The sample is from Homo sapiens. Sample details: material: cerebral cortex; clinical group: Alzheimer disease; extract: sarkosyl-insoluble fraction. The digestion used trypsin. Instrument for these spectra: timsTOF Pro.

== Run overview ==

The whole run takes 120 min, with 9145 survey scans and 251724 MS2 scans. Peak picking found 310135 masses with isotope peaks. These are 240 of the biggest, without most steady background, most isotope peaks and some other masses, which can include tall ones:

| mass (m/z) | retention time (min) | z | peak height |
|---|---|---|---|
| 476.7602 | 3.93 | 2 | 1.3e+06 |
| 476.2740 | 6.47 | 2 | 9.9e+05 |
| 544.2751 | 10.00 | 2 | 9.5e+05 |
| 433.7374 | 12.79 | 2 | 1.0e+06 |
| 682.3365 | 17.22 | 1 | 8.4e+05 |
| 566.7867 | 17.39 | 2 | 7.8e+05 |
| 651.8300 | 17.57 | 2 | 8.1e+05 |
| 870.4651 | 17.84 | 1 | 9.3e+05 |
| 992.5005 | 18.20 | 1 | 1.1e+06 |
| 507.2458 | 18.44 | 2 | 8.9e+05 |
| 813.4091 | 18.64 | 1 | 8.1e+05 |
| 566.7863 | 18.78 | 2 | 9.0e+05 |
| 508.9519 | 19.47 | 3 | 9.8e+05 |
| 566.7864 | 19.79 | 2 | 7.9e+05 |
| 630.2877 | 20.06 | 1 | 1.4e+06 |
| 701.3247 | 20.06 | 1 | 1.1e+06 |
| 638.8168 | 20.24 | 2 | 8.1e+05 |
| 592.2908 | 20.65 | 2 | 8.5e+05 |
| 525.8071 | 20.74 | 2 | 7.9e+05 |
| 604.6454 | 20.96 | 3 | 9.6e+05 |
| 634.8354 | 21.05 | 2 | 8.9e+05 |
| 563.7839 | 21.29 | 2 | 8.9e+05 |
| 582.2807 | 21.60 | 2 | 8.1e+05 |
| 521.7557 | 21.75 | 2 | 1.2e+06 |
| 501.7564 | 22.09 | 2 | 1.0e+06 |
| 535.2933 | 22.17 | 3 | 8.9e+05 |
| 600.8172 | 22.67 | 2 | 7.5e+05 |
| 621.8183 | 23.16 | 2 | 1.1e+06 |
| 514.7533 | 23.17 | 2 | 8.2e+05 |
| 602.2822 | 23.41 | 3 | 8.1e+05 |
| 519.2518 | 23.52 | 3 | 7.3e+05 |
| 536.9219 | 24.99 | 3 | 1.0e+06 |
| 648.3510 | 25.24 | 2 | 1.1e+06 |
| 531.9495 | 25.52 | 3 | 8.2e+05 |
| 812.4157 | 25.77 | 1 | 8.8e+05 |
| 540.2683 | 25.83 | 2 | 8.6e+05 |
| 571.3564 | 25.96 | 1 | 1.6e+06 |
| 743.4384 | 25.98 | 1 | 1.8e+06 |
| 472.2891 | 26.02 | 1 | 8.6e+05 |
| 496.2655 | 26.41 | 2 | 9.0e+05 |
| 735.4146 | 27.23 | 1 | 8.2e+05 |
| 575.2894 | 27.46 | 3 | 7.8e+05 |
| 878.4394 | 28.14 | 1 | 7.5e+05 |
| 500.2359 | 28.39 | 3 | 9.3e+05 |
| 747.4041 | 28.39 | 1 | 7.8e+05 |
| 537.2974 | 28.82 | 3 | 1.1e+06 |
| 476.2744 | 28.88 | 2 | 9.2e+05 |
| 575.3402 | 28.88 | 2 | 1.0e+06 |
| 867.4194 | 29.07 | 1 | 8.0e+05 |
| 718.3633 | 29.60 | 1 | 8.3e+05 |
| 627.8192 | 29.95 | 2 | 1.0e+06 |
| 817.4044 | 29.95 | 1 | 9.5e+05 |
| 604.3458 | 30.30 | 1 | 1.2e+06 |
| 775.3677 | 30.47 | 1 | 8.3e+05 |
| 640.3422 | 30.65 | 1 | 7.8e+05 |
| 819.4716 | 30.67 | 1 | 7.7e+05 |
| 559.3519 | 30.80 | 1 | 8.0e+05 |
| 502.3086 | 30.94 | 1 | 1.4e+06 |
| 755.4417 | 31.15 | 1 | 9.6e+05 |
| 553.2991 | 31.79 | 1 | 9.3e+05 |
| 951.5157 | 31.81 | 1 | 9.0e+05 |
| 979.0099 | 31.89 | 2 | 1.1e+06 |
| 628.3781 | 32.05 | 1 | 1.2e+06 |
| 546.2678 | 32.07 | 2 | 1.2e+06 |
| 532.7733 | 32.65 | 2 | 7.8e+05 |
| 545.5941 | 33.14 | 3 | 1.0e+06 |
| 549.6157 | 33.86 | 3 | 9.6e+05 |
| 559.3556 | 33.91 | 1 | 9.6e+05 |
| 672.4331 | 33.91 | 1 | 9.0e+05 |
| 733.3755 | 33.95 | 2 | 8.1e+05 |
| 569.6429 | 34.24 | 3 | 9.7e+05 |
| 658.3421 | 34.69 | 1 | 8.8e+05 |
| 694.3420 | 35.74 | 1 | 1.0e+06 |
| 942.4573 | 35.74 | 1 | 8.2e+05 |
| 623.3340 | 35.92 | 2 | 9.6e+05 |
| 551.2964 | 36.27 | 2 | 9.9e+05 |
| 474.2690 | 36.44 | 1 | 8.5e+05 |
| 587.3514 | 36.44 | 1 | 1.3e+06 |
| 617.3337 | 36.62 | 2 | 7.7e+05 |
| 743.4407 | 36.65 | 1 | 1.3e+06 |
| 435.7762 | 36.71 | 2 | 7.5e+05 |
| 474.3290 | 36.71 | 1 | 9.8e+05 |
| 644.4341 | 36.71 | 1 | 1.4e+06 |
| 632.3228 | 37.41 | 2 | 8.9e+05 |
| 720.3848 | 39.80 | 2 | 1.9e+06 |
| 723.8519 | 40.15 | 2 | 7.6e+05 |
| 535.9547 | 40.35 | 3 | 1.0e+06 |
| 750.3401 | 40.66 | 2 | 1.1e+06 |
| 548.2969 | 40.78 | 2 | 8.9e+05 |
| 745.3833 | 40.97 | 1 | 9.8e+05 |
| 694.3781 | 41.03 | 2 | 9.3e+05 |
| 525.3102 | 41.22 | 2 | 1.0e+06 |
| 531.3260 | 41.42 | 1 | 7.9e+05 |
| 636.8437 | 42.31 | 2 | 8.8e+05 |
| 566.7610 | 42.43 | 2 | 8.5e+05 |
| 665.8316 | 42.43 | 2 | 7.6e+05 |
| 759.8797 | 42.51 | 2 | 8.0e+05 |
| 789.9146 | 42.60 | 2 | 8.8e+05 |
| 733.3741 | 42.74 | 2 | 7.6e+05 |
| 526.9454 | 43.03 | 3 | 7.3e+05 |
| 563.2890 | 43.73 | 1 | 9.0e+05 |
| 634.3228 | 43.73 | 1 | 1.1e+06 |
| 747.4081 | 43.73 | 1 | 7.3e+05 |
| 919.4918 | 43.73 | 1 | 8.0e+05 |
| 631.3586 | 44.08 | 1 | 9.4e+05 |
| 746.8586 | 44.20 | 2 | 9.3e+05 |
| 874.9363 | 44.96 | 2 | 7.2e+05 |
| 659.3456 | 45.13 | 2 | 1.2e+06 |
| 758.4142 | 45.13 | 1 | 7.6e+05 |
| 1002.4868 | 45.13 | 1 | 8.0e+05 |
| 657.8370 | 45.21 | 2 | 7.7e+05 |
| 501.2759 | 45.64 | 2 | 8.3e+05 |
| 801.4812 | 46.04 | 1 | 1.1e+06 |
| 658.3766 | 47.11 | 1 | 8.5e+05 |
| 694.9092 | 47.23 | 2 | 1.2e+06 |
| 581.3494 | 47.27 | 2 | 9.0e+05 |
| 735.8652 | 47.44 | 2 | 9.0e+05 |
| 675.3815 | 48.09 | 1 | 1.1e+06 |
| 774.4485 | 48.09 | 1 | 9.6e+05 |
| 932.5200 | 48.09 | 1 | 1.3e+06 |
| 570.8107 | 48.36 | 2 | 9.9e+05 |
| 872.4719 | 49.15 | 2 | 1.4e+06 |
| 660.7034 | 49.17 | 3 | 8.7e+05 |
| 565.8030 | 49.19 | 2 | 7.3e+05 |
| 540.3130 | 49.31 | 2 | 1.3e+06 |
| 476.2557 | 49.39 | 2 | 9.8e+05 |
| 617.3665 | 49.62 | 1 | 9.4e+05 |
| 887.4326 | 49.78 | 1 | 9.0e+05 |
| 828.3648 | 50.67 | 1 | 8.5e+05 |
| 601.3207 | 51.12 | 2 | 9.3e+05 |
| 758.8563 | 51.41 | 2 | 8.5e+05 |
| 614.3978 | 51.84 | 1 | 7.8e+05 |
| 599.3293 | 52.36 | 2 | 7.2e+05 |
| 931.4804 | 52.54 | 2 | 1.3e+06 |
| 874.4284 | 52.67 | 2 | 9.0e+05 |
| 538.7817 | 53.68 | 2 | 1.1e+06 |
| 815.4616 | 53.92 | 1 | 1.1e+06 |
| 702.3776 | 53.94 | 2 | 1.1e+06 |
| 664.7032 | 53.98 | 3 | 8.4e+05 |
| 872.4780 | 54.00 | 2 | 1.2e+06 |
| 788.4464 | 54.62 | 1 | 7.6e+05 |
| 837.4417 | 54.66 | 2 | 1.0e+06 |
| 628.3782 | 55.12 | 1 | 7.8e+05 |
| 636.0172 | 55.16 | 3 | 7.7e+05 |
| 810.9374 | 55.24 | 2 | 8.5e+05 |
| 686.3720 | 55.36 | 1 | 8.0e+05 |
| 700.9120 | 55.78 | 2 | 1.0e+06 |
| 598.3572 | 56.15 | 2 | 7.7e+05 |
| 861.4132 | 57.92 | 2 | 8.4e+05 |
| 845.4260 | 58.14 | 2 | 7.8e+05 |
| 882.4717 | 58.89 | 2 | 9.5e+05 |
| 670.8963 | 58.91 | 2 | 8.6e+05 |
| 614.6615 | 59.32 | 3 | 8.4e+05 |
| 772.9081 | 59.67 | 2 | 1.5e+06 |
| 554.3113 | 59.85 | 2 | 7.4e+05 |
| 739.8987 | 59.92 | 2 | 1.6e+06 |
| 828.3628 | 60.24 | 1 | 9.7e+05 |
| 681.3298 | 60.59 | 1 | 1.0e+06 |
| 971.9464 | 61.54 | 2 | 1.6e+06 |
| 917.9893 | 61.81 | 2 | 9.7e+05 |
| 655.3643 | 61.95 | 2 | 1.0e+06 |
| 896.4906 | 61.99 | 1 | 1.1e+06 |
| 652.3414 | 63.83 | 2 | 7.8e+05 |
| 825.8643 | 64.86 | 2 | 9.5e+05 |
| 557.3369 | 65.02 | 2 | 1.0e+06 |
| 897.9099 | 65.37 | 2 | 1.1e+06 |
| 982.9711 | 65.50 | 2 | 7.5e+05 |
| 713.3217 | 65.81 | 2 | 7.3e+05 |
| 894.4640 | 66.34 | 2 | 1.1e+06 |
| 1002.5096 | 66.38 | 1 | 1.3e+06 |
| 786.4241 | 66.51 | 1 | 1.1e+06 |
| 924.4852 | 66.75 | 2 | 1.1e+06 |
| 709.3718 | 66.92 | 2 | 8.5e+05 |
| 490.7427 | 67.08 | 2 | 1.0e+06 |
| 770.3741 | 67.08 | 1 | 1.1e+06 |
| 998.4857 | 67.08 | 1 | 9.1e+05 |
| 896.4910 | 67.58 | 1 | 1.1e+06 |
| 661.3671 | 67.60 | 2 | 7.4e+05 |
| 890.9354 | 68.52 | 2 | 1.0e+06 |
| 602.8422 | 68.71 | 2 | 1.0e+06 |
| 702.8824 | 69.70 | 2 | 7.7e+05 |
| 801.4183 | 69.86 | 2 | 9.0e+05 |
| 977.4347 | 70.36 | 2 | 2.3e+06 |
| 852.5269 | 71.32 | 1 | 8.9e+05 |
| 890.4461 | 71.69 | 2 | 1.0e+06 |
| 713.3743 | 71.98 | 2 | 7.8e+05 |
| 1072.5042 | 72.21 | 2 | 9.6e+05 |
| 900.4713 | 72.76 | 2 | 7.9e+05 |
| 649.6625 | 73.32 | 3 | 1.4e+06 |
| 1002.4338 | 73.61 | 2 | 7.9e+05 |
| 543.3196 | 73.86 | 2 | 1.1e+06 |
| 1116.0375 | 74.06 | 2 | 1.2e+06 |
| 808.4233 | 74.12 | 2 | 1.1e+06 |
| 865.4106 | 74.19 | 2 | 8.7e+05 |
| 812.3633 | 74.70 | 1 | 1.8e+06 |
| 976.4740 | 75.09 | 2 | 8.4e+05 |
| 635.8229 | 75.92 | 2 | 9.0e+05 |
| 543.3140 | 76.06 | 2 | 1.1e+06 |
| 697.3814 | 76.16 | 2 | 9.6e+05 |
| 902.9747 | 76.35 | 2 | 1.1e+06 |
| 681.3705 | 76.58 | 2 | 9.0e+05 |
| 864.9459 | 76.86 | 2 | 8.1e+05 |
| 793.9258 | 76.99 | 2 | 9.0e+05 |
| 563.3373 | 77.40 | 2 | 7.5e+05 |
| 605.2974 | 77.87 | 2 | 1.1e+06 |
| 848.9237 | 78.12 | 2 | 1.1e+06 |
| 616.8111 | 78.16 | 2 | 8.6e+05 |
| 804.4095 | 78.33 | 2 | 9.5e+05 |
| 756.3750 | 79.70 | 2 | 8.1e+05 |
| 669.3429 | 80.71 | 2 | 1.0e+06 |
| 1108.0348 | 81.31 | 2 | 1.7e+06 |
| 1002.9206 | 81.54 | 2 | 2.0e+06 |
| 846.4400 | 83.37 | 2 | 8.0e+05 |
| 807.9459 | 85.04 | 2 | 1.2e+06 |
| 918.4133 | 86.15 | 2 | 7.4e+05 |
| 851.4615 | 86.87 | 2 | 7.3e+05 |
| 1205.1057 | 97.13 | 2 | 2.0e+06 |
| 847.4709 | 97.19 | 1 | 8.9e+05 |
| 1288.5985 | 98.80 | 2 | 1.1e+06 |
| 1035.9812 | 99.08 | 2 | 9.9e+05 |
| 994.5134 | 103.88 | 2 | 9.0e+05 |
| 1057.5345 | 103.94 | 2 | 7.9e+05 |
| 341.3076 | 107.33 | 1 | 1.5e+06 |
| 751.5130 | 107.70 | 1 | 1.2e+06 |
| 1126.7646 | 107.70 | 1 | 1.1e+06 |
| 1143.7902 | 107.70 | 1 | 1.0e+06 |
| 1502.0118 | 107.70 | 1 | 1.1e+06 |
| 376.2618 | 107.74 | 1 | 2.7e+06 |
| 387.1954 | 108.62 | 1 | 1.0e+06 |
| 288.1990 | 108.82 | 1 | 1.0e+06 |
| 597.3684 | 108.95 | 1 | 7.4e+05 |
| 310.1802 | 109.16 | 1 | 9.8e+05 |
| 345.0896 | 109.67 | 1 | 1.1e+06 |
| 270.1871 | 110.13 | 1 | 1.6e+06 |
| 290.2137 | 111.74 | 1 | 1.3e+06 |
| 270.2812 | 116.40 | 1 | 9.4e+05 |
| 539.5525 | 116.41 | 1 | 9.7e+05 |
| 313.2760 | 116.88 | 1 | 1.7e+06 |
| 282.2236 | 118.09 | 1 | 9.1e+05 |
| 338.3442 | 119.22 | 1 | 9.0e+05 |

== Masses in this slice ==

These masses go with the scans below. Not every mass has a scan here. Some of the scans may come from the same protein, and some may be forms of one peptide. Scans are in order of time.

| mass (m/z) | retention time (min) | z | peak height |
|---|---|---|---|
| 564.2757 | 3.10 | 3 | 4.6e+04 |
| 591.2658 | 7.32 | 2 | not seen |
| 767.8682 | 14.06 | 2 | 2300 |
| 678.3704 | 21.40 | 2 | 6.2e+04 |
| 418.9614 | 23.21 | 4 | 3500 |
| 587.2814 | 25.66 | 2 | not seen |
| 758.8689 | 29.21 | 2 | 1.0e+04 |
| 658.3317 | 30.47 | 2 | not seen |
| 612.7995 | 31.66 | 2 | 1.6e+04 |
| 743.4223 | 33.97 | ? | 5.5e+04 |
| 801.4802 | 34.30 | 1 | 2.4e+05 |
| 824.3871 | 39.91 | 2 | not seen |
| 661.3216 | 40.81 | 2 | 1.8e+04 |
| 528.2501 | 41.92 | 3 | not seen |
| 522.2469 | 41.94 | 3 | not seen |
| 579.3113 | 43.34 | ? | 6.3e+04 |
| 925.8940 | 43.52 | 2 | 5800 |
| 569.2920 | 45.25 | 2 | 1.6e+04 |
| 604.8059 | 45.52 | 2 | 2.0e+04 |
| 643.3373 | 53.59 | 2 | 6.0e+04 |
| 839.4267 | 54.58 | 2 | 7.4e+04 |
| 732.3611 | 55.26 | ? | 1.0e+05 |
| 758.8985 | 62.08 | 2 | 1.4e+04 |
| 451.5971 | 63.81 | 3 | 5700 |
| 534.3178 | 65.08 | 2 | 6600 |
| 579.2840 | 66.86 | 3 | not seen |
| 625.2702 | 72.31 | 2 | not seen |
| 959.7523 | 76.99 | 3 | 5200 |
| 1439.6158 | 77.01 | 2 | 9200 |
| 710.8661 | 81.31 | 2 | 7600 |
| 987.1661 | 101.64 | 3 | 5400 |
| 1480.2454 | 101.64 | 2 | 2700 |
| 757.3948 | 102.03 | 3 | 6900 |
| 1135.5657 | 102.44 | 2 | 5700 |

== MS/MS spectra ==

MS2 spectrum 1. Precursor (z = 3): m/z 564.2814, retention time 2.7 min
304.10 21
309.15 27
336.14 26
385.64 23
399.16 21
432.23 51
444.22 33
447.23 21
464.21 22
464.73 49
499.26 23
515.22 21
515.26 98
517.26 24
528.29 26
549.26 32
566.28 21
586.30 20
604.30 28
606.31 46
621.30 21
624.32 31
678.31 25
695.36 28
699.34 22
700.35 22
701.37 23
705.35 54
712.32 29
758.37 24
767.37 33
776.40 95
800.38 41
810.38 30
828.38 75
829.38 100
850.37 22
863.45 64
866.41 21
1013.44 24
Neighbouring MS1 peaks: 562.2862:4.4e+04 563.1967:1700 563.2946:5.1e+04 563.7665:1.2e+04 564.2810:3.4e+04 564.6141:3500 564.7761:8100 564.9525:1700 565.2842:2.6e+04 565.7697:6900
Assignments:
432.23: y8++
444.22: b4+
515.26: b5+
606.31: y5-H2O+
624.32: y5+
695.36: y6+
699.34: b7+
800.38: a8+
810.38: b8-H2O+
828.38: b8+
863.45: y8+
Peptide: RTADAPSEPAASPHQR [90%]

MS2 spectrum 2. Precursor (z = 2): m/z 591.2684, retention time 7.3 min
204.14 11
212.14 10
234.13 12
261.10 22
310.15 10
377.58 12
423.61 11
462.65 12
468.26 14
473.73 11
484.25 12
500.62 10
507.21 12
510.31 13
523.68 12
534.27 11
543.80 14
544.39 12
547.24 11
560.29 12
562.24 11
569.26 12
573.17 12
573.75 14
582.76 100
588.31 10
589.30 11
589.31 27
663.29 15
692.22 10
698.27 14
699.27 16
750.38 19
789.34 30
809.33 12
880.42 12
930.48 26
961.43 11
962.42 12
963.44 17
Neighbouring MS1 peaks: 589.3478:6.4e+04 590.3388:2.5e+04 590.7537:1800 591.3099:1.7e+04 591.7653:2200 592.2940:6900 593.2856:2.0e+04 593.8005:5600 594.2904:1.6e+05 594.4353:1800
Assignments:
484.25: b4+
507.21: y4-NH3+
582.76: precursor-NH3++
698.27: y5+
789.34: b6+
809.33: y6-H2O+
Peptide: RPTEC(+71.04)MMSR [90%]

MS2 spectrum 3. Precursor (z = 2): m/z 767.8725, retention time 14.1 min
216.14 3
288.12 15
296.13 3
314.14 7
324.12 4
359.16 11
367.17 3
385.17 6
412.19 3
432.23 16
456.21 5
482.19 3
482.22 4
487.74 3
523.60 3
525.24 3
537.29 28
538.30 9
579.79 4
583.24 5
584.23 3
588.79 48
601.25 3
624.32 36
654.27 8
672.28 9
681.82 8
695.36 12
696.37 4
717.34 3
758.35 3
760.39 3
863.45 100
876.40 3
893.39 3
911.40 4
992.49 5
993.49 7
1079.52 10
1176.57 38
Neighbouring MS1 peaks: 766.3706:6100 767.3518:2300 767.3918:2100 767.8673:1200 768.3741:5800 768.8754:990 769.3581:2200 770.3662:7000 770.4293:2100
Relative to scan 1, the neutral mass is about 156.09 Da lighter. The peaks in common include that scan's y5+, y6+, y8+ and y8++. Shifted by that mass: scan 1's b5+ to 359.16 (b4+ here), b8+ to 672.28 (b7+ here).
Assignments:
288.12: b3+
359.16: b4+
385.17: internal APSE
432.23: y8++
456.21: b5+
482.22: internal PSEPA
487.74: y9-H2O++
525.24: b6-H2O+
537.29: y4+
579.79: y11-H2O++
588.79: y11++
624.32: y5+
654.27: b7-H2O+
672.28: b7+
681.82: y13++
695.36: y6+
717.34: y14++
863.45: y8+
893.39: b10-H2O+
911.40: b10+
992.49: y9+
1079.52: y10+
1176.57: y11+
Peptide: TADAPSEPAASPHQR [99%]

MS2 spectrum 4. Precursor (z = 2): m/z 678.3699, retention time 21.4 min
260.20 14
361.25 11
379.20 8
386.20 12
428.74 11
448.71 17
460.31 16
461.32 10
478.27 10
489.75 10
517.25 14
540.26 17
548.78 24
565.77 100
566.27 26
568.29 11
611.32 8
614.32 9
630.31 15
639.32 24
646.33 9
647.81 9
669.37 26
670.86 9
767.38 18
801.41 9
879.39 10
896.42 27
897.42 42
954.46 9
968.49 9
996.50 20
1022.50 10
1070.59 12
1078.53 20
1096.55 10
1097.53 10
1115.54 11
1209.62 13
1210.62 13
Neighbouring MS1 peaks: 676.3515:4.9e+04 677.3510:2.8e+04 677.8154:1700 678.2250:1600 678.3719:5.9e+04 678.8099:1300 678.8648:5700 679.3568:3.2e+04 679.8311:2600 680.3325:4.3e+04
Assignments:
260.20: y2+
361.25: y3+
448.71: b9++
460.31: y4+
478.27: y10-H2O++
540.26: b11-NH3++
548.78: b11++
568.29: b6+
639.32: b7+
669.37: precursor-H2O++
767.38: b8+
879.39: b9-NH3+
896.42: b9+
1070.59: y11+
1078.53: b11-H2O+
1096.55: b11+
1209.62: b12+
1210.62: b12+ isotope
Peptide: REPGAGAQEVTLK [99%]

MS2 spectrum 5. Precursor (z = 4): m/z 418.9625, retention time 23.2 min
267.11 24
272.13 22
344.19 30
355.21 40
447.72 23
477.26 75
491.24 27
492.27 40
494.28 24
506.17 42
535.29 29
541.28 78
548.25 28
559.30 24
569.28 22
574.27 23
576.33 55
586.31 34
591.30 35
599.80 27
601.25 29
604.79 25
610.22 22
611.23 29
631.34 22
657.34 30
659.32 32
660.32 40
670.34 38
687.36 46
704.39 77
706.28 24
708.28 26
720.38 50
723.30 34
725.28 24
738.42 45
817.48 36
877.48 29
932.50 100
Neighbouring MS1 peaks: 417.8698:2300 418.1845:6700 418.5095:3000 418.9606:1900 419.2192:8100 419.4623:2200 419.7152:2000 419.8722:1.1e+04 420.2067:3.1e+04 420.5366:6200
Assignments:
477.26: y3+
535.29: y8++
559.30: y4-NH3+
576.33: y4+
591.30: y9-NH3++
599.80: y9++
687.36: y5-NH3+
704.39: y5+
817.48: y6+
932.50: y7+
Peptide: FVNNEHDLQVC(+71.04)KR [99%]

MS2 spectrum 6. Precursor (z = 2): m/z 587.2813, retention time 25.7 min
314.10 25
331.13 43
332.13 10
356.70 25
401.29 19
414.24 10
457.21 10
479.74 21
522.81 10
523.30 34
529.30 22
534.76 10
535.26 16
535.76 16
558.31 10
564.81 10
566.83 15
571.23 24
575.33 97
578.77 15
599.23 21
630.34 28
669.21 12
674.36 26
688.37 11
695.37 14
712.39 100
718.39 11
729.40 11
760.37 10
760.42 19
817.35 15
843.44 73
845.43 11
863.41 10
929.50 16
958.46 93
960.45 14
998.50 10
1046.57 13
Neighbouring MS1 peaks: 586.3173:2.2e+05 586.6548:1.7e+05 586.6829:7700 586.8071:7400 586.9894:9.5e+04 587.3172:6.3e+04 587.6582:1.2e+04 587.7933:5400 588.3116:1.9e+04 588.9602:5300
Assignments:
314.10: b3-NH3+
331.13: b3+
356.70: y5++
401.29: y3+
479.74: y7++
534.76: y8-H2O++
535.26: y8-NH3++
535.76: y8-NH3++ isotope
558.31: y4-NH3+
571.23: a5+
575.33: y4+
578.77: precursor-NH3++
599.23: b5+
695.37: y5-NH3+
712.39: y5+
843.44: y6+
958.46: y7+
Peptide: SQDMHC(+71.04)LIR [99%]

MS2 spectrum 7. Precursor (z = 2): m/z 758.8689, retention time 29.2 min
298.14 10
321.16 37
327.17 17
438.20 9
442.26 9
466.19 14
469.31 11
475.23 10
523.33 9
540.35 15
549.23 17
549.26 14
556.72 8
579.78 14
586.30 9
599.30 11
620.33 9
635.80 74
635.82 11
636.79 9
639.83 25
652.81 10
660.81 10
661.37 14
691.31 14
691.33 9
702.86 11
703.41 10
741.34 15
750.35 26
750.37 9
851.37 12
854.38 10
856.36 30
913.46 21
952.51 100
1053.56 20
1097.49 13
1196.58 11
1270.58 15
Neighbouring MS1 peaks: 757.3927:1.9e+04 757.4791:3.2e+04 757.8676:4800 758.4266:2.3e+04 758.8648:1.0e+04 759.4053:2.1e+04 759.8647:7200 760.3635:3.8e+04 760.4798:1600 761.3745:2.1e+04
Assignments:
321.16: y2+
475.23: b4+
549.26: b9++
635.80: y10++
661.37: y5+
741.34: b6+
750.35: precursor-NH3++
856.36: b7+
913.46: y7+
1097.49: b9+
1196.58: b10+
1270.58: y10+
Peptide: FVNNEHDLQVC(+71.04)K [99%]

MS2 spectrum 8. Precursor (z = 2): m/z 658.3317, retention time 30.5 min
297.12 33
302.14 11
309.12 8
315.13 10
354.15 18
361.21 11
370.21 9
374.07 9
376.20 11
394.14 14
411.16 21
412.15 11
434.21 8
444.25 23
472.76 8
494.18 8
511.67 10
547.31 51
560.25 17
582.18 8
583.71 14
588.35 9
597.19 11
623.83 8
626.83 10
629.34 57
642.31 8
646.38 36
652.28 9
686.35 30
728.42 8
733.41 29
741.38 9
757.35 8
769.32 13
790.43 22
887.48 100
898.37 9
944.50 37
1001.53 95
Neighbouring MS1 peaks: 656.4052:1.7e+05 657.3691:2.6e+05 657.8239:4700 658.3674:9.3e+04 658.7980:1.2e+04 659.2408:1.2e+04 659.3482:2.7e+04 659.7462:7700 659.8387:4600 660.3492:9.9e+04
Assignments:
297.12: b3-H2O+
302.14: internal SVD
315.13: b3+
354.15: b4-H2O+
361.21: y3+
411.16: b5-H2O+
412.15: b5-NH3+
444.25: y9++
472.76: y10++
547.31: y5+
646.38: y6+
652.28: b8-H2O+
733.41: y7+
790.43: y8+
887.48: y9+
944.50: y10+
1001.53: y11+
Peptide: EGQGGPGSVSVDVK [99%]

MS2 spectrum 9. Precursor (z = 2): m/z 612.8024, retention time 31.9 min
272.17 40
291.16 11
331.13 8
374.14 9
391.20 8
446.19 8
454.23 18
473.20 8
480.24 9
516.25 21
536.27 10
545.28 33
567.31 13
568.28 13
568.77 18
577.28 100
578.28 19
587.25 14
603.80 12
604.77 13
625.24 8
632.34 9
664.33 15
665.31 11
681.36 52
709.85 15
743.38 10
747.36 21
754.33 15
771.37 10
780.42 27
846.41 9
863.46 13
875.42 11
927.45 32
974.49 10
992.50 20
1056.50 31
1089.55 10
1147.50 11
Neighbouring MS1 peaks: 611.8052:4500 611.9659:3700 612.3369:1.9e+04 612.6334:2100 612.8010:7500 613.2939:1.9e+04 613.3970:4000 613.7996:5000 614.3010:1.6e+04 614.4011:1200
Assignments:
291.16: y3+
374.14: internal PEM(+15.99)
391.20: internal NLY
454.23: y4+
473.20: internal PEM(+15.99)V
545.28: y10-CH4SO++
567.31: y5+
568.28: y10-H2O++
568.77: y10-NH3++
577.28: y10++
587.25: internal PEM(+15.99)VN
603.80: precursor-H2O++
664.33: y6-NH3+
681.36: y6+
743.38: a7+
754.33: b7-NH3+
771.37: b7+
780.42: y7+
863.46: y8-CH4SO+
927.45: y8+
992.50: y9-CH4SO+
1056.50: y9+
1089.55: y10-CH4SO+
Peptide: APEM(+15.99)VNLYSGK [99%]

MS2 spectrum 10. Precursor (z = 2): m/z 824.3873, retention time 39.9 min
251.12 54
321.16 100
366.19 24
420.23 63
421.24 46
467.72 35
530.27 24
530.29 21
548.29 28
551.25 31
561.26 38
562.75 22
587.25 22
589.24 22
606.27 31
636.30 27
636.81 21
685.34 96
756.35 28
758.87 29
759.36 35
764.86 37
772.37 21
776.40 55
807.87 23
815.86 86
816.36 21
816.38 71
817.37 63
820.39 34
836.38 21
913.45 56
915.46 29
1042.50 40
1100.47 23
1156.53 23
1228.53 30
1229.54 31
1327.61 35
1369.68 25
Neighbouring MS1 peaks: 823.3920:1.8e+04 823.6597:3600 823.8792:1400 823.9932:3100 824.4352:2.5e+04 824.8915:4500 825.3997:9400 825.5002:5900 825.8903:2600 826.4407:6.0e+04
Compared with scan 7, this peptide measures about 131.04 Da heavier. Recurring here: that scan's y2+ and y7+. Moved by the same mass: that scan's b4+ to 606.27 (b5+ here), b9+ to 1228.53 (b10+ here), b10+ to 1327.61 (b11+ here).
Assignments:
251.12: a2+
321.16: y2+
420.23: y3+
548.29: y4+
589.24: b5-NH3+
606.27: b5+
685.34: y11++
758.87: y12++
759.36: y6-NH3+
776.40: y6+
815.86: precursor-NH3++
913.45: y7+
1042.50: y8+
1100.47: b9+
1156.53: y9+
1228.53: b10+
1229.54: b10+ isotope
1327.61: b11+
1369.68: y11+
Peptide: MFVNNEHDLQVC(+71.04)K [99%]

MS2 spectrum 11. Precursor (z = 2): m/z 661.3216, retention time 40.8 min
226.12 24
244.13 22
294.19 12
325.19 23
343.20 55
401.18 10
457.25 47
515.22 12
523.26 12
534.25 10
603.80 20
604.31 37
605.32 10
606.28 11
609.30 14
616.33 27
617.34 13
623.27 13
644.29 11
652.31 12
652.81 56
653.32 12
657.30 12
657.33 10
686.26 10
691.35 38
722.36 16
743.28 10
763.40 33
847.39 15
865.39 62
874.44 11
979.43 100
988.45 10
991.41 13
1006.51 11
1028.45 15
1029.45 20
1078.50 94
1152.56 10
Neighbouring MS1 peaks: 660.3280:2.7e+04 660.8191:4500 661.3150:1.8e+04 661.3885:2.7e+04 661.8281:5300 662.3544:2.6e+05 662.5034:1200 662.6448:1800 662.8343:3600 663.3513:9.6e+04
Assignments:
226.12: b2-H2O+
244.13: b2+
325.19: b3-H2O+
343.20: b3+
457.25: b4+
603.80: y9++
604.31: y4+
652.31: precursor-H2O++
652.81: precursor-NH3++
691.35: y5+
847.39: b7-H2O+
865.39: b7+
979.43: y7+
1028.45: b8+
1078.50: y8+
Peptide: DKVNC(+71.04)SFYFK [99%]

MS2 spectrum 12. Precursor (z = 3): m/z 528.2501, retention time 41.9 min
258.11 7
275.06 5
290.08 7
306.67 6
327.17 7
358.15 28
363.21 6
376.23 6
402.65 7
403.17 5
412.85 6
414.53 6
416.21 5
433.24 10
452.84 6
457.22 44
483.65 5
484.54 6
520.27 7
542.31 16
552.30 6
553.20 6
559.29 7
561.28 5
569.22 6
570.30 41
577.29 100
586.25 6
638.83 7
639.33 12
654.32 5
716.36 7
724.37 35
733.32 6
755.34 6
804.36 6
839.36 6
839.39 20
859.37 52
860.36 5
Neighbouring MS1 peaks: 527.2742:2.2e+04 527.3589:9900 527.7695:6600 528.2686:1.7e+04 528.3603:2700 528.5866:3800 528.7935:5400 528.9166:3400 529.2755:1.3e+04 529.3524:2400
Assignments:
290.08: internal C(+71.04)D
358.15: b3+
403.17: internal LC(+71.04)D
416.21: y4-NH3+
433.24: y4+
457.22: b4+
520.27: y5+
542.31: a5+
552.30: b5-H2O+
559.29: y6-H2O+
570.30: b5+
577.29: y6+
724.37: y7+
839.39: y8+
859.37: b7+
Peptide: GHYVLC(+71.04)DFGSATNK [99%]

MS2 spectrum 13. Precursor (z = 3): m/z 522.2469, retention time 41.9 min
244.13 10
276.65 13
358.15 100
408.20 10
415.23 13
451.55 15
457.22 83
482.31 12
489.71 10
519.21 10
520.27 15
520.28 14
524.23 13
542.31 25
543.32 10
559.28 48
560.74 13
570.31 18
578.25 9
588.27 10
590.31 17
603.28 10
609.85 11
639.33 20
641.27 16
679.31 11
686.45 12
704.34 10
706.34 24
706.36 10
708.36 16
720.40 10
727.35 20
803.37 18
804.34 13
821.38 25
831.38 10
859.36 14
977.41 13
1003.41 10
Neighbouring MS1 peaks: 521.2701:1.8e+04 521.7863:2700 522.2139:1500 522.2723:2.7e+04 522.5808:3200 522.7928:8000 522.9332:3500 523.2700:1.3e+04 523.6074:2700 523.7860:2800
Relative to scan 12, the neutral mass is about 18.01 Da lighter. Shared peaks include scan 12's b3+, b4+, b5+ and b7+. Moved by the same mass: that scan's y4+ to 415.23, y6+ to 559.28, y7+ to 706.34, y8+ to 821.38.
Assignments:
244.13: y2-NH3+
276.65: b5-H2O++
358.15: b3+
415.23: y4+
457.22: b4+
489.71: y9-NH3++
542.31: a5+
559.28: y6+
570.31: b5+
706.34: y7+
803.37: y8-H2O+
804.34: y8-NH3+
821.38: y8+
859.36: b7+
977.41: y9-H2O+
Peptide: GHYVLC(+71.04)DFGSAT(-18.01)NK [70%]; GHYVLC(+71.04)DFGS(-18.01)ATNK [15%]

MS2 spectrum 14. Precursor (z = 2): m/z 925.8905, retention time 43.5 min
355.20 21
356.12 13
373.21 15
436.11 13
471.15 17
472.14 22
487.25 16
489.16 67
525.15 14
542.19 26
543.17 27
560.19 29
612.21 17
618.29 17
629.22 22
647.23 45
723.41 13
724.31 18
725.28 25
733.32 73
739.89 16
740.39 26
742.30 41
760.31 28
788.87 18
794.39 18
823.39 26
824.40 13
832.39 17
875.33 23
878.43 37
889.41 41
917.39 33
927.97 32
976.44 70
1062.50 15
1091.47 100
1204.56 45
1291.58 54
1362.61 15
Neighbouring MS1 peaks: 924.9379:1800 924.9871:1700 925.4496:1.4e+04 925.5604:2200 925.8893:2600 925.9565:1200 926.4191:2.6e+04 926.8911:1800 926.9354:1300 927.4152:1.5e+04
Assignments:
355.20: y3-H2O+
356.12: b4-H2O+
373.21: y3+
471.15: b5-H2O+
472.14: b5-NH3+
487.25: y4+
489.16: b5+
542.19: b6-H2O+
543.17: b6-NH3+
560.19: b6+
618.29: y5+
629.22: b7-H2O+
647.23: b7+
733.32: y6+
742.30: b8-H2O+
760.31: b8+
832.39: y7+
875.33: b9+
889.41: y8+
917.39: precursor-NH3++
976.44: y9+
1091.47: y10+
1204.56: y11+
1291.58: y12+
1362.61: y13+
Peptide: N(+0.98)GSNDASLDSGVDMNEPK [98%]

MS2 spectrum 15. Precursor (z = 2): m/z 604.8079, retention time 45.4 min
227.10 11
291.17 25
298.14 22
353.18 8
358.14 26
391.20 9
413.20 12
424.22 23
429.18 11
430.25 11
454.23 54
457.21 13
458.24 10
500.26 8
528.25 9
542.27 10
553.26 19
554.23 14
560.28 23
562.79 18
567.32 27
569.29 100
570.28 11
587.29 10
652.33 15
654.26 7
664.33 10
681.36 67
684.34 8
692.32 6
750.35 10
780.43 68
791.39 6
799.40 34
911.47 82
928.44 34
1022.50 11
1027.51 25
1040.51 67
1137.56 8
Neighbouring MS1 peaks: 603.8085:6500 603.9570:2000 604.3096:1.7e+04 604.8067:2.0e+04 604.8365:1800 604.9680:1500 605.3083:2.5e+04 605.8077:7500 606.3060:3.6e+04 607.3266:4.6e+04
Compared with scan 9, this peptide measures about 15.99 Da lighter. Recurring here: scan 9's y3+, y4+, y5+, y6+ and y7+. Moved by the same mass, divided by the ion's charge: scan 9's y8+ to 911.47, y9+ to 1040.51, y10++ to 569.29.
Assignments:
227.10: internal PE
291.17: y3+
298.14: b3+
358.14: internal PEM
391.20: internal NLY
429.18: b4+
454.23: y4+
457.21: internal PEMV
458.24: internal MVNL
500.26: a5+
528.25: b5+
560.28: y10-H2O++
567.32: y5+
569.29: y10++
664.33: y6-NH3+
681.36: y6+
684.34: internal PEMVNL
780.43: y7+
911.47: y8+
1022.50: y9-H2O+
1040.51: y9+
1137.56: y10+
Peptide: APEMVNLYSGK [99%]

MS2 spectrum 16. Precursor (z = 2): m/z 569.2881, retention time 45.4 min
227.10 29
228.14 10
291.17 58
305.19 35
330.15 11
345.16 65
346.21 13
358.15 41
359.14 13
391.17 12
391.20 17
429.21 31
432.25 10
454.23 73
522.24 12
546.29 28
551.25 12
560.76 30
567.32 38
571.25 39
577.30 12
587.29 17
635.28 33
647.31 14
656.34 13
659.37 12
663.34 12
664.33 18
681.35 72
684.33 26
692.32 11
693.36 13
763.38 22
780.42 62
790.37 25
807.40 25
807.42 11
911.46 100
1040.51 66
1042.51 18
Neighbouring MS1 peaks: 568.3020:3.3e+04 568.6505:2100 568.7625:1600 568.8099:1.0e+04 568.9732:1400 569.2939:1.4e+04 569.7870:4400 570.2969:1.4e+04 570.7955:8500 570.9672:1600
Compared with scan 15, this peptide measures about 71.04 Da lighter. Recurring here: scan 15's y3+, y4+, y5+, y6+, y7+, y8+ and y9+. Shifted by that mass: scan 15's b3+ to 227.10 (b2+ here), b4+ to 358.15 (b3+ here).
Assignments:
227.10: b2+
291.17: y3+
330.15: a3+
358.15: b3+
391.20: internal NLY
454.23: y4+
567.32: y5+
571.25: b5+
663.34: y6-H2O+
664.33: y6-NH3+
681.35: y6+
684.33: b6+
763.38: y7-NH3+
780.42: y7+
911.46: y8+
1040.51: y9+
Peptide: PEMVNLYSGK [99%]

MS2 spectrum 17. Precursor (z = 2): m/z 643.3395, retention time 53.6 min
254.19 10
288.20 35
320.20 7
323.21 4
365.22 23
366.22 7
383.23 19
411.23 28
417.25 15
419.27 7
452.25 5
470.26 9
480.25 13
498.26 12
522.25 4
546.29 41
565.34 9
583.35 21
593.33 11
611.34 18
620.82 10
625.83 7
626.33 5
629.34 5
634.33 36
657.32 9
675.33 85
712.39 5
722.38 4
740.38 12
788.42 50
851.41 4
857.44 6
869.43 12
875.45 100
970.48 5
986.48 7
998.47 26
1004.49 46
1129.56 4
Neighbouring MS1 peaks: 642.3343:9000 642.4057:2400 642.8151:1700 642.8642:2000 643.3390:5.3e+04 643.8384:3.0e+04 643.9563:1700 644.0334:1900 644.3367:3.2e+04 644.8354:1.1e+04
Assignments:
288.20: y2+
417.25: y3+
470.26: a4+
480.25: b4-H2O+
498.26: b4+
546.29: y4+
583.35: a5+
593.33: b5-H2O+
611.34: b5+
634.33: precursor-H2O++
657.32: y5-H2O+
675.33: y5+
712.39: a6+
722.38: b6-H2O+
740.38: b6+
788.42: y6+
851.41: b7-H2O+
869.43: b7+
970.48: a8+
998.47: b8+
Peptide: (+27.99)-ENLLLEEELR [70%]

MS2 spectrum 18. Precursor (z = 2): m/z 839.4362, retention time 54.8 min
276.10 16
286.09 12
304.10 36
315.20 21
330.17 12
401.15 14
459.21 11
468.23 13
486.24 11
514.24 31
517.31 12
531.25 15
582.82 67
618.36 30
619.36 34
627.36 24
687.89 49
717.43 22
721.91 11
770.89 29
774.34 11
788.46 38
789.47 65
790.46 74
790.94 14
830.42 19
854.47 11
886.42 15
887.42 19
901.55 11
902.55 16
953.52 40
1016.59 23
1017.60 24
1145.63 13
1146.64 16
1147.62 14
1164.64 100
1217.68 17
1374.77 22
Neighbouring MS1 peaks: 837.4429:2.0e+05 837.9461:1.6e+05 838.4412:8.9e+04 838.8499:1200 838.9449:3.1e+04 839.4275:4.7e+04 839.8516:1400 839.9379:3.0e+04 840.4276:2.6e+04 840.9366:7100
Assignments:
276.10: a2+
286.09: b2-H2O+
304.10: b2+
315.20: y3+
401.15: b3+
486.24: a4+
514.24: b4+
582.82: y11++
687.89: y13++
830.42: precursor-H2O++
854.47: y8+
1146.64: y11-H2O+
1147.62: y11-NH3+
1164.64: y11+
1374.77: y13+
Peptide: EC(+71.04)PIPNVQNSPIPAK [90%]

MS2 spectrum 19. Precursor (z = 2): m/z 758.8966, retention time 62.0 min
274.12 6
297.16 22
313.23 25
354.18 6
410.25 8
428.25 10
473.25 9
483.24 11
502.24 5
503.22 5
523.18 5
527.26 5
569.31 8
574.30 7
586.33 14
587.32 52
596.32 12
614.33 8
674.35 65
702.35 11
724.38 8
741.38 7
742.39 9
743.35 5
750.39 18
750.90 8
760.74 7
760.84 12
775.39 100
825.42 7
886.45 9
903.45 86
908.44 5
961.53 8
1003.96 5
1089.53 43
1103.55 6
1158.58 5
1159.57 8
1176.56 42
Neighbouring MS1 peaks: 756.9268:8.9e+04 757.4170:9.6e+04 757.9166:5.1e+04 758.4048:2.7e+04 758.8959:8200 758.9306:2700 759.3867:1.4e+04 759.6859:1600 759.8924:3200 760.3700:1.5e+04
Assignments:
274.12: internal SW
410.25: b5-H2O+
428.25: b5+
503.22: internal SWQT
569.31: y5-H2O+
586.33: a6+
587.32: y5+
596.32: b6-H2O+
614.33: b6+
674.35: y6+
702.35: y13++
724.38: b7-H2O+
742.39: b7+
750.39: precursor-NH3++
775.39: y7+
825.42: b8-H2O+
903.45: y8+
1089.53: y9+
1176.56: y10+
Peptide: IGGLSWQTSPDSLR [99%]

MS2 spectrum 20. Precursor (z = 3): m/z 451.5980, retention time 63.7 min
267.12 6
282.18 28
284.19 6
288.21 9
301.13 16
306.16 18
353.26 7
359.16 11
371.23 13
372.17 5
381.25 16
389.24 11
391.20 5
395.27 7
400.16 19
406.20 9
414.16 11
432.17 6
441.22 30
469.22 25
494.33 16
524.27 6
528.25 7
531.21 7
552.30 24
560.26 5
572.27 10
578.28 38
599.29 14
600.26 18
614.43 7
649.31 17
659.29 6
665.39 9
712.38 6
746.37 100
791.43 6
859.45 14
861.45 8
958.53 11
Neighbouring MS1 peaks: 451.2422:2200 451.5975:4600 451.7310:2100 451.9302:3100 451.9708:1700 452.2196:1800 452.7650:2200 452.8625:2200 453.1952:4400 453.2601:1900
Assignments:
282.18: b3+
301.13: internal HY
306.16: internal PAH
372.17: internal AHY
381.25: internal PALV
395.27: b4+
432.17: internal HYM
441.22: y3+
469.22: internal PAHY
494.33: b5+
578.28: y4+
649.31: y5+
746.37: y6+
859.45: y7+
958.53: y8+
Peptide: LPALVIPAHYMK [99%]

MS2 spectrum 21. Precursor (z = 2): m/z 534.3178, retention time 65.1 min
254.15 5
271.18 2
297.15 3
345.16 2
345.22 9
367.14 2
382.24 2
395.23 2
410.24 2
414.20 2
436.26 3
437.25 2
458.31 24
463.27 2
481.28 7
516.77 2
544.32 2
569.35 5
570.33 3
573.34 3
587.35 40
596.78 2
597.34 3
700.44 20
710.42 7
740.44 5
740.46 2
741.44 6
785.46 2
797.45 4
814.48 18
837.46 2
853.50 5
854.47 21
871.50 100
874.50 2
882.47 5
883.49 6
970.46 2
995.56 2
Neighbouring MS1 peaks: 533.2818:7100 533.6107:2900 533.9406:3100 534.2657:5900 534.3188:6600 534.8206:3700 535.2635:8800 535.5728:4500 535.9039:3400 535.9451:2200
Assignments: none
Peptide: none found

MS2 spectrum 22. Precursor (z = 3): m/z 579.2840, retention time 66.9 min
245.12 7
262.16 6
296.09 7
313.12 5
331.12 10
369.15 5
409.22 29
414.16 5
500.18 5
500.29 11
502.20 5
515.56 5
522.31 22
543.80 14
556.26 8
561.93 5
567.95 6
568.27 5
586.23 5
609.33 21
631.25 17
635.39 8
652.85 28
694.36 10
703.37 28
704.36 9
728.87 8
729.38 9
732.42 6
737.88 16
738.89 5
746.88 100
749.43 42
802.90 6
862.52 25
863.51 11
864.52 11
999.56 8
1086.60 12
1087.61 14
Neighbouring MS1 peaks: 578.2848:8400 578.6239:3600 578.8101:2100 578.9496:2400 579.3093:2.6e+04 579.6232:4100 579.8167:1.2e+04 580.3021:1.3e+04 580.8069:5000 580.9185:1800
Assignments:
245.12: y2-NH3+
313.12: b3-H2O+
331.12: b3+
409.22: y3+
414.16: b4-H2O+
500.29: y8++
522.31: y4+
543.80: y9++
609.33: y10++
635.39: y5+
652.85: y11++
694.36: y12-H2O++
703.37: y12++
737.88: y13-H2O++
746.88: y13++
749.43: y6+
862.52: y7+
999.56: y8+
1086.60: y9+
1087.61: y9+ isotope
Peptide: DQSTSMSHINLLFSR [99%]

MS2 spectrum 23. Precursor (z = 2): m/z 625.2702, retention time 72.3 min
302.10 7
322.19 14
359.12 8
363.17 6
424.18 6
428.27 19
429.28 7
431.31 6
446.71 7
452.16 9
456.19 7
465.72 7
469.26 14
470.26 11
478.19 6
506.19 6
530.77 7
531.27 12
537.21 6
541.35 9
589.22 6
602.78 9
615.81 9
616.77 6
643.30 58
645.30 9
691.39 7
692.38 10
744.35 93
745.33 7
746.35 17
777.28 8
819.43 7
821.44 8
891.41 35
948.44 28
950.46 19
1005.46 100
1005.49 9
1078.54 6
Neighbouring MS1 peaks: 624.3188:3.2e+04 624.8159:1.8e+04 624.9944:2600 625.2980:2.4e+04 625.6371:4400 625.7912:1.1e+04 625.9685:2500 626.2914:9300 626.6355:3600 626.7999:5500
Assignments:
302.10: b3+
322.19: y2+
359.12: b4+
363.17: internal GGFT
465.72: y7-H2O++
469.26: y3+
478.19: a5+
506.19: b5+
589.22: b6-H2O+
643.30: y4+
744.35: y5+
891.41: y6+
948.44: y7+
1005.46: y8+
Peptide: DEGGFTC(+71.04)FFR [99%]

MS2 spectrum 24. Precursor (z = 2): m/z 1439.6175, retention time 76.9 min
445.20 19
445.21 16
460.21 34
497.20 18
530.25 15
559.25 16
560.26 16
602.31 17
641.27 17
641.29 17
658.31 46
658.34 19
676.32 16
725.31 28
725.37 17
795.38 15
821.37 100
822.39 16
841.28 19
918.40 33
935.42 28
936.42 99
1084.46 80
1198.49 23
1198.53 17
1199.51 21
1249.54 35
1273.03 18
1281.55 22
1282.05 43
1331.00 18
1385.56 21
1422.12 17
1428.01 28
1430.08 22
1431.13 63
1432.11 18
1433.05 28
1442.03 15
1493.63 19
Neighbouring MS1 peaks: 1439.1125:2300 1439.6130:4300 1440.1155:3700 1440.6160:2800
Assignments:
445.20: b4+
559.25: b5+
641.29: b6-NH3+
658.31: b6+
725.31: y6+
821.37: b7+
918.40: b8-NH3+
935.42: b8+
1084.46: y9+
1273.03: y22-NH3++
1281.55: y22++
1282.05: y22++ isotope
1385.56: y11+
1493.63: b14+
Peptide: TSQQNVYNPSEGSTWN(+0.98)PFDDDNFSK [30%]; TSQQNVYN(+0.98)PSEGSTWNPFDDDNFSK [25%]; TSQQNVYNPSEGSTWNPFDDDNFSK as its M+1 isotope [20%]

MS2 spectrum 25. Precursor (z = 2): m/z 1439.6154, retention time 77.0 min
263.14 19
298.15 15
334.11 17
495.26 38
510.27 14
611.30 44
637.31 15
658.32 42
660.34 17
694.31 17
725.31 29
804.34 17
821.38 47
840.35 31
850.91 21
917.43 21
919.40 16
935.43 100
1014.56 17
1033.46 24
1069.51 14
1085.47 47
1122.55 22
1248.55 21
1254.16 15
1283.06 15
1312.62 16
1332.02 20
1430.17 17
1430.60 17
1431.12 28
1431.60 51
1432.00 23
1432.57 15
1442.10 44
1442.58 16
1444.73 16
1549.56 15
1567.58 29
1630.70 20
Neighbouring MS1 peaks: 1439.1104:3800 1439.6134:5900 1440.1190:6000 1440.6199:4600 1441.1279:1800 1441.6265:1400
Assignments:
495.26: y4+
658.32: b6+
725.31: y6+
821.38: b7+
840.35: y7+
935.43: b8+
1248.55: b11+
1430.60: precursor-H2O++
Peptide: TSQQNVYNPSEGSTWN(+0.98)PFDDDNFSK [35%]; TSQQNVYNPSEGSTWNPFDDDNFSK as its M+1 isotope [35%]

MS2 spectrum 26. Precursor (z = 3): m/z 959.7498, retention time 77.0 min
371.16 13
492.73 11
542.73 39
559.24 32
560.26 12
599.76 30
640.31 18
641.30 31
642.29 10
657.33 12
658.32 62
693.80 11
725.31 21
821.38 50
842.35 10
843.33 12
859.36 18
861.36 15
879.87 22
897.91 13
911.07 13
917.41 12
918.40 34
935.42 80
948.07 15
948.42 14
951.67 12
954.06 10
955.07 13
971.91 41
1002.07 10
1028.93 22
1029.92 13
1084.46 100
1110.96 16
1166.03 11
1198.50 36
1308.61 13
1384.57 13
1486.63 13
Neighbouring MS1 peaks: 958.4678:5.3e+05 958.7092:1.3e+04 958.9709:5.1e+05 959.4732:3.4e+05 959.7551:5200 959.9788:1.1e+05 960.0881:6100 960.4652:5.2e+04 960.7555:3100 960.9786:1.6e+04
Assignments:
371.16: internal PSEG
542.73: y9++
559.24: b5+
599.76: y10++
640.31: b6-H2O+
658.32: b6+
725.31: y6+
821.38: b7+
879.87: y15++
917.41: b8-H2O+
918.40: b8-NH3+
935.42: b8+
954.06: precursor-NH3+++
971.91: y17++
1028.93: y18++
1084.46: y9+
1198.50: y10+
1384.57: y11+
Peptide: TSQQNVYNPSEGSTWNPFDDDNFSK [90%]

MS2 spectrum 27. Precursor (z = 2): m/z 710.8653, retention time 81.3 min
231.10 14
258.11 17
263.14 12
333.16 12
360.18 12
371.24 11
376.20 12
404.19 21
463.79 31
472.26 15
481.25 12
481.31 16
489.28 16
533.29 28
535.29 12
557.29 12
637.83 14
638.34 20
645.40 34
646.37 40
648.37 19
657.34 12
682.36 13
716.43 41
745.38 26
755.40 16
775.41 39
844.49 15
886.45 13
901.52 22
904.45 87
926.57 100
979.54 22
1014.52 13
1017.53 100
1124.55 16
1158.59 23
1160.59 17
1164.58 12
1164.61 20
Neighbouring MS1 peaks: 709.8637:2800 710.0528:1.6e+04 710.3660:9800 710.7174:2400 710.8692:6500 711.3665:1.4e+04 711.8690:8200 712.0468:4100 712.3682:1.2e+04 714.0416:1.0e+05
Assignments:
263.14: y2+
333.16: internal GQF
376.20: a4+
404.19: b4+
533.29: y4+
637.83: y10-H2O++
646.37: y5+
775.41: y6+
886.45: y7-H2O+
904.45: y7+
1017.53: y8+
1158.59: b10+
1164.61: y9+
Peptide: AGQFLEELRNPF [99%]

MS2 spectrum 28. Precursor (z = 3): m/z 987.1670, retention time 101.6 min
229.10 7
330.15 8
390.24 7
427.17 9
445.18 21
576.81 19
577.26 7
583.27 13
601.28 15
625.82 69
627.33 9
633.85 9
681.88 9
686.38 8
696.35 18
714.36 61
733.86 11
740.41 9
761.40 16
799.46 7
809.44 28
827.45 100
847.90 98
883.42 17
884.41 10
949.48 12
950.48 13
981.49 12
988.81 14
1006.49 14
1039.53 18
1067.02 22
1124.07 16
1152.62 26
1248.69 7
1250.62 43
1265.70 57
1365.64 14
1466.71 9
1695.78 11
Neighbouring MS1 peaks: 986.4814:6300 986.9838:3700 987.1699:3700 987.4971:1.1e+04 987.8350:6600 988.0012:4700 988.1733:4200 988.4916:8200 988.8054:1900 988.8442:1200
Assignments:
229.10: internal PM
330.15: internal PMT
445.18: internal PMTD
577.26: internal PFGSTS
583.27: b6-H2O+
601.28: b6+
625.82: y12++
627.33: internal PDTSLL
696.35: b7-H2O+
714.36: b7+
733.86: y14++
761.40: y7+
809.44: b8-H2O+
827.45: b8+
847.90: y16++
949.48: y9+
981.49: precursor-NH3+++
1006.49: y10+
1039.53: b10+
1067.02: y20++
1152.62: b11+
1250.62: y12+
1265.70: b12+
1365.64: y13+
1466.71: y14+
Peptide: SPDTSLLLPDLLPMTDPFGSTSDAVIEK [90%]

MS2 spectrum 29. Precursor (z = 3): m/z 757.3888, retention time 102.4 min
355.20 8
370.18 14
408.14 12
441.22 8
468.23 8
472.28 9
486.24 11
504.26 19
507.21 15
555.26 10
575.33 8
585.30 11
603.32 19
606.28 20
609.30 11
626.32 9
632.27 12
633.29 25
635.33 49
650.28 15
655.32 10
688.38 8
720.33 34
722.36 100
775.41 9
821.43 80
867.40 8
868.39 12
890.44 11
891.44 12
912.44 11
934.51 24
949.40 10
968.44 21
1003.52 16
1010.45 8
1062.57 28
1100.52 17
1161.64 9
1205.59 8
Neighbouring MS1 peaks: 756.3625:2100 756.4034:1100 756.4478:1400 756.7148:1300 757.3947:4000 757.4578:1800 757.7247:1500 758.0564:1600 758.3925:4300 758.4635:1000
Assignments:
408.14: internal YED
486.24: b5-H2O+
504.26: b5+
507.21: internal VYED
585.30: b6-H2O+
603.32: b6+
635.33: y6+
722.36: y7+
821.43: y8+
934.51: y9+
1010.45: b9+
1062.57: y10+
1161.64: y11+
Peptide: SATLMVYEDVVQIVSGFQGAR [99%]

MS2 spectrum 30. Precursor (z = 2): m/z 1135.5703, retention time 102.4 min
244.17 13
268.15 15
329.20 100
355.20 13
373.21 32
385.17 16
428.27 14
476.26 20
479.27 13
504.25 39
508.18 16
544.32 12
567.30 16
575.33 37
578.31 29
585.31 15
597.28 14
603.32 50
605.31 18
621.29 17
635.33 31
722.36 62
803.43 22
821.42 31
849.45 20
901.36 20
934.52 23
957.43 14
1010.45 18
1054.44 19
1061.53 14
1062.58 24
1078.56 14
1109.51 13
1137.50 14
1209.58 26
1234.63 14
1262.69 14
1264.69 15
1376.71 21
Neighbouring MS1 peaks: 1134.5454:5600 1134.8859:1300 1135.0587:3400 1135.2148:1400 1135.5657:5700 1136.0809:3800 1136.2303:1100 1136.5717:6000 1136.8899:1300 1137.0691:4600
The same neutral mass as scan 29, in a different charge state and at about the same time. Recurring here: that scan's b5+, b6+, b9+, y6+, y7+, y8+, y9+ and y10+.
Assignments:
355.20: b4-H2O+
373.21: b4+
476.26: a5+
504.25: b5+
578.31: y5+
585.31: b6-H2O+
603.32: b6+
635.33: y6+
722.36: y7+
803.43: y8-H2O+
821.42: y8+
934.52: y9+
1010.45: b9+
1062.58: y10+
1109.51: b10+
Peptide: SATLMVYEDVVQIVSGFQGAR [99%]

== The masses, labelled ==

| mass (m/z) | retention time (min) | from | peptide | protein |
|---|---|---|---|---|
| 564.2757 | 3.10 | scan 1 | RTADAPSEPAASPHQR | FAM171A1 |
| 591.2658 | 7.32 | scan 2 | RPTEC(+71.04)MMSR | FAM171A1 |
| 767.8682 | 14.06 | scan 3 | TADAPSEPAASPHQR | FAM171A1 |
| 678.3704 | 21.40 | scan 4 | REPGAGAQEVTLK | FAM171A1 |
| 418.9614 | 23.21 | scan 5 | FVNNEHDLQVC(+71.04)KR | AAK1 |
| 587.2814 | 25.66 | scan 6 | SQDMHC(+71.04)LIR | AAK1 |
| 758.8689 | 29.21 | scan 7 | FVNNEHDLQVC(+71.04)K | AAK1 |
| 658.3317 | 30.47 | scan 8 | EGQGGPGSVSVDVK | SYNM |
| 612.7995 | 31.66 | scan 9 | APEM(+15.99)VNLYSGK | AAK1 |
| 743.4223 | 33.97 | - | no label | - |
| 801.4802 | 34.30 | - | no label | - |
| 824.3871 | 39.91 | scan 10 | MFVNNEHDLQVC(+71.04)K | AAK1 |
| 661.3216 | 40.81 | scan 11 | DKVNC(+71.04)SFYFK | U2AF1 (or a close relative) |
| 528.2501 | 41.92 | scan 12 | GHYVLC(+71.04)DFGSATNK | AAK1 |
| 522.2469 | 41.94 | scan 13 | GHYVLC(+71.04)DFGSAT(-18.01)NK (site uncertain) | AAK1 |
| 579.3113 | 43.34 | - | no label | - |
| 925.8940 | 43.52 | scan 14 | N(+0.98)GSNDASLDSGVDMNEPK | FAM171A1 |
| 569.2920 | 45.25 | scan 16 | PEMVNLYSGK | AAK1 |
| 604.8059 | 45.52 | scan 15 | APEMVNLYSGK | AAK1 |
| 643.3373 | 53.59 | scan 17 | (+27.99)-ENLLLEEELR (uncertain) | SYNM, if the peptide is right |
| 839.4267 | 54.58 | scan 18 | EC(+71.04)PIPNVQNSPIPAK | AAK1 |
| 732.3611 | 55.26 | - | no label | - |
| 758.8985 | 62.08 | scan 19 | IGGLSWQTSPDSLR | MSI2 |
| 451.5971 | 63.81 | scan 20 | LPALVIPAHYMK | FAM171A1 |
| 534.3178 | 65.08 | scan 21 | no label | - |
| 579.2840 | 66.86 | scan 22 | DQSTSMSHINLLFSR | FAM171A1 |
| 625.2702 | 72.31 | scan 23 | DEGGFTC(+71.04)FFR | MOG |
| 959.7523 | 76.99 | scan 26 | TSQQNVYNPSEGSTWNPFDDDNFSK | AAK1 |
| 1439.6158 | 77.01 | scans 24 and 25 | TSQQNVYNPSEGSTWN(+0.98)PFDDDNFSK (only a guess) | AAK1, if the peptide is right |
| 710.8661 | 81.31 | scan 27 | AGQFLEELRNPF | MOG |
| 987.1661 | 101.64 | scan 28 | SPDTSLLLPDLLPMTDPFGSTSDAVIEK | AAK1 |
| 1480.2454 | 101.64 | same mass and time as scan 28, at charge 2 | SPDTSLLLPDLLPMTDPFGSTSDAVIEK | AAK1 |
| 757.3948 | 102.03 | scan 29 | SATLMVYEDVVQIVSGFQGAR | FAM171A1 |
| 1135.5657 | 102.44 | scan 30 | SATLMVYEDVVQIVSGFQGAR | FAM171A1 |

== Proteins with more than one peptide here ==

- Scans 1, 2, 3, 4, 14, 20, 22, 29 and 30: 8 peptides of Protein FAM171A1 (FAM171A1, Q5VUB5). These scans cover residues 25-37, 122-142, 354-368, 535-543, 578-589, 733-750 and 838-853 of its 890 residues.
- Scans 5, 6, 7, 9, 10, 12, 13, 15, 16, 18, 26 and 28: 10 peptides of AP2-associated protein kinase 1 (AAK1, Q2M2I8). These scans cover residues 76-89, 188-201, 227-237, 283-291, 318-332, 681-705 and 797-824 of its 961 residues. Scans 24 and 25 may belong here too.
- Scans 23 and 27: 2 peptides of Myelin-oligodendrocyte glycoprotein (MOG, Q16653). These scans cover residues 121-130 and 236-247 of its 247 residues.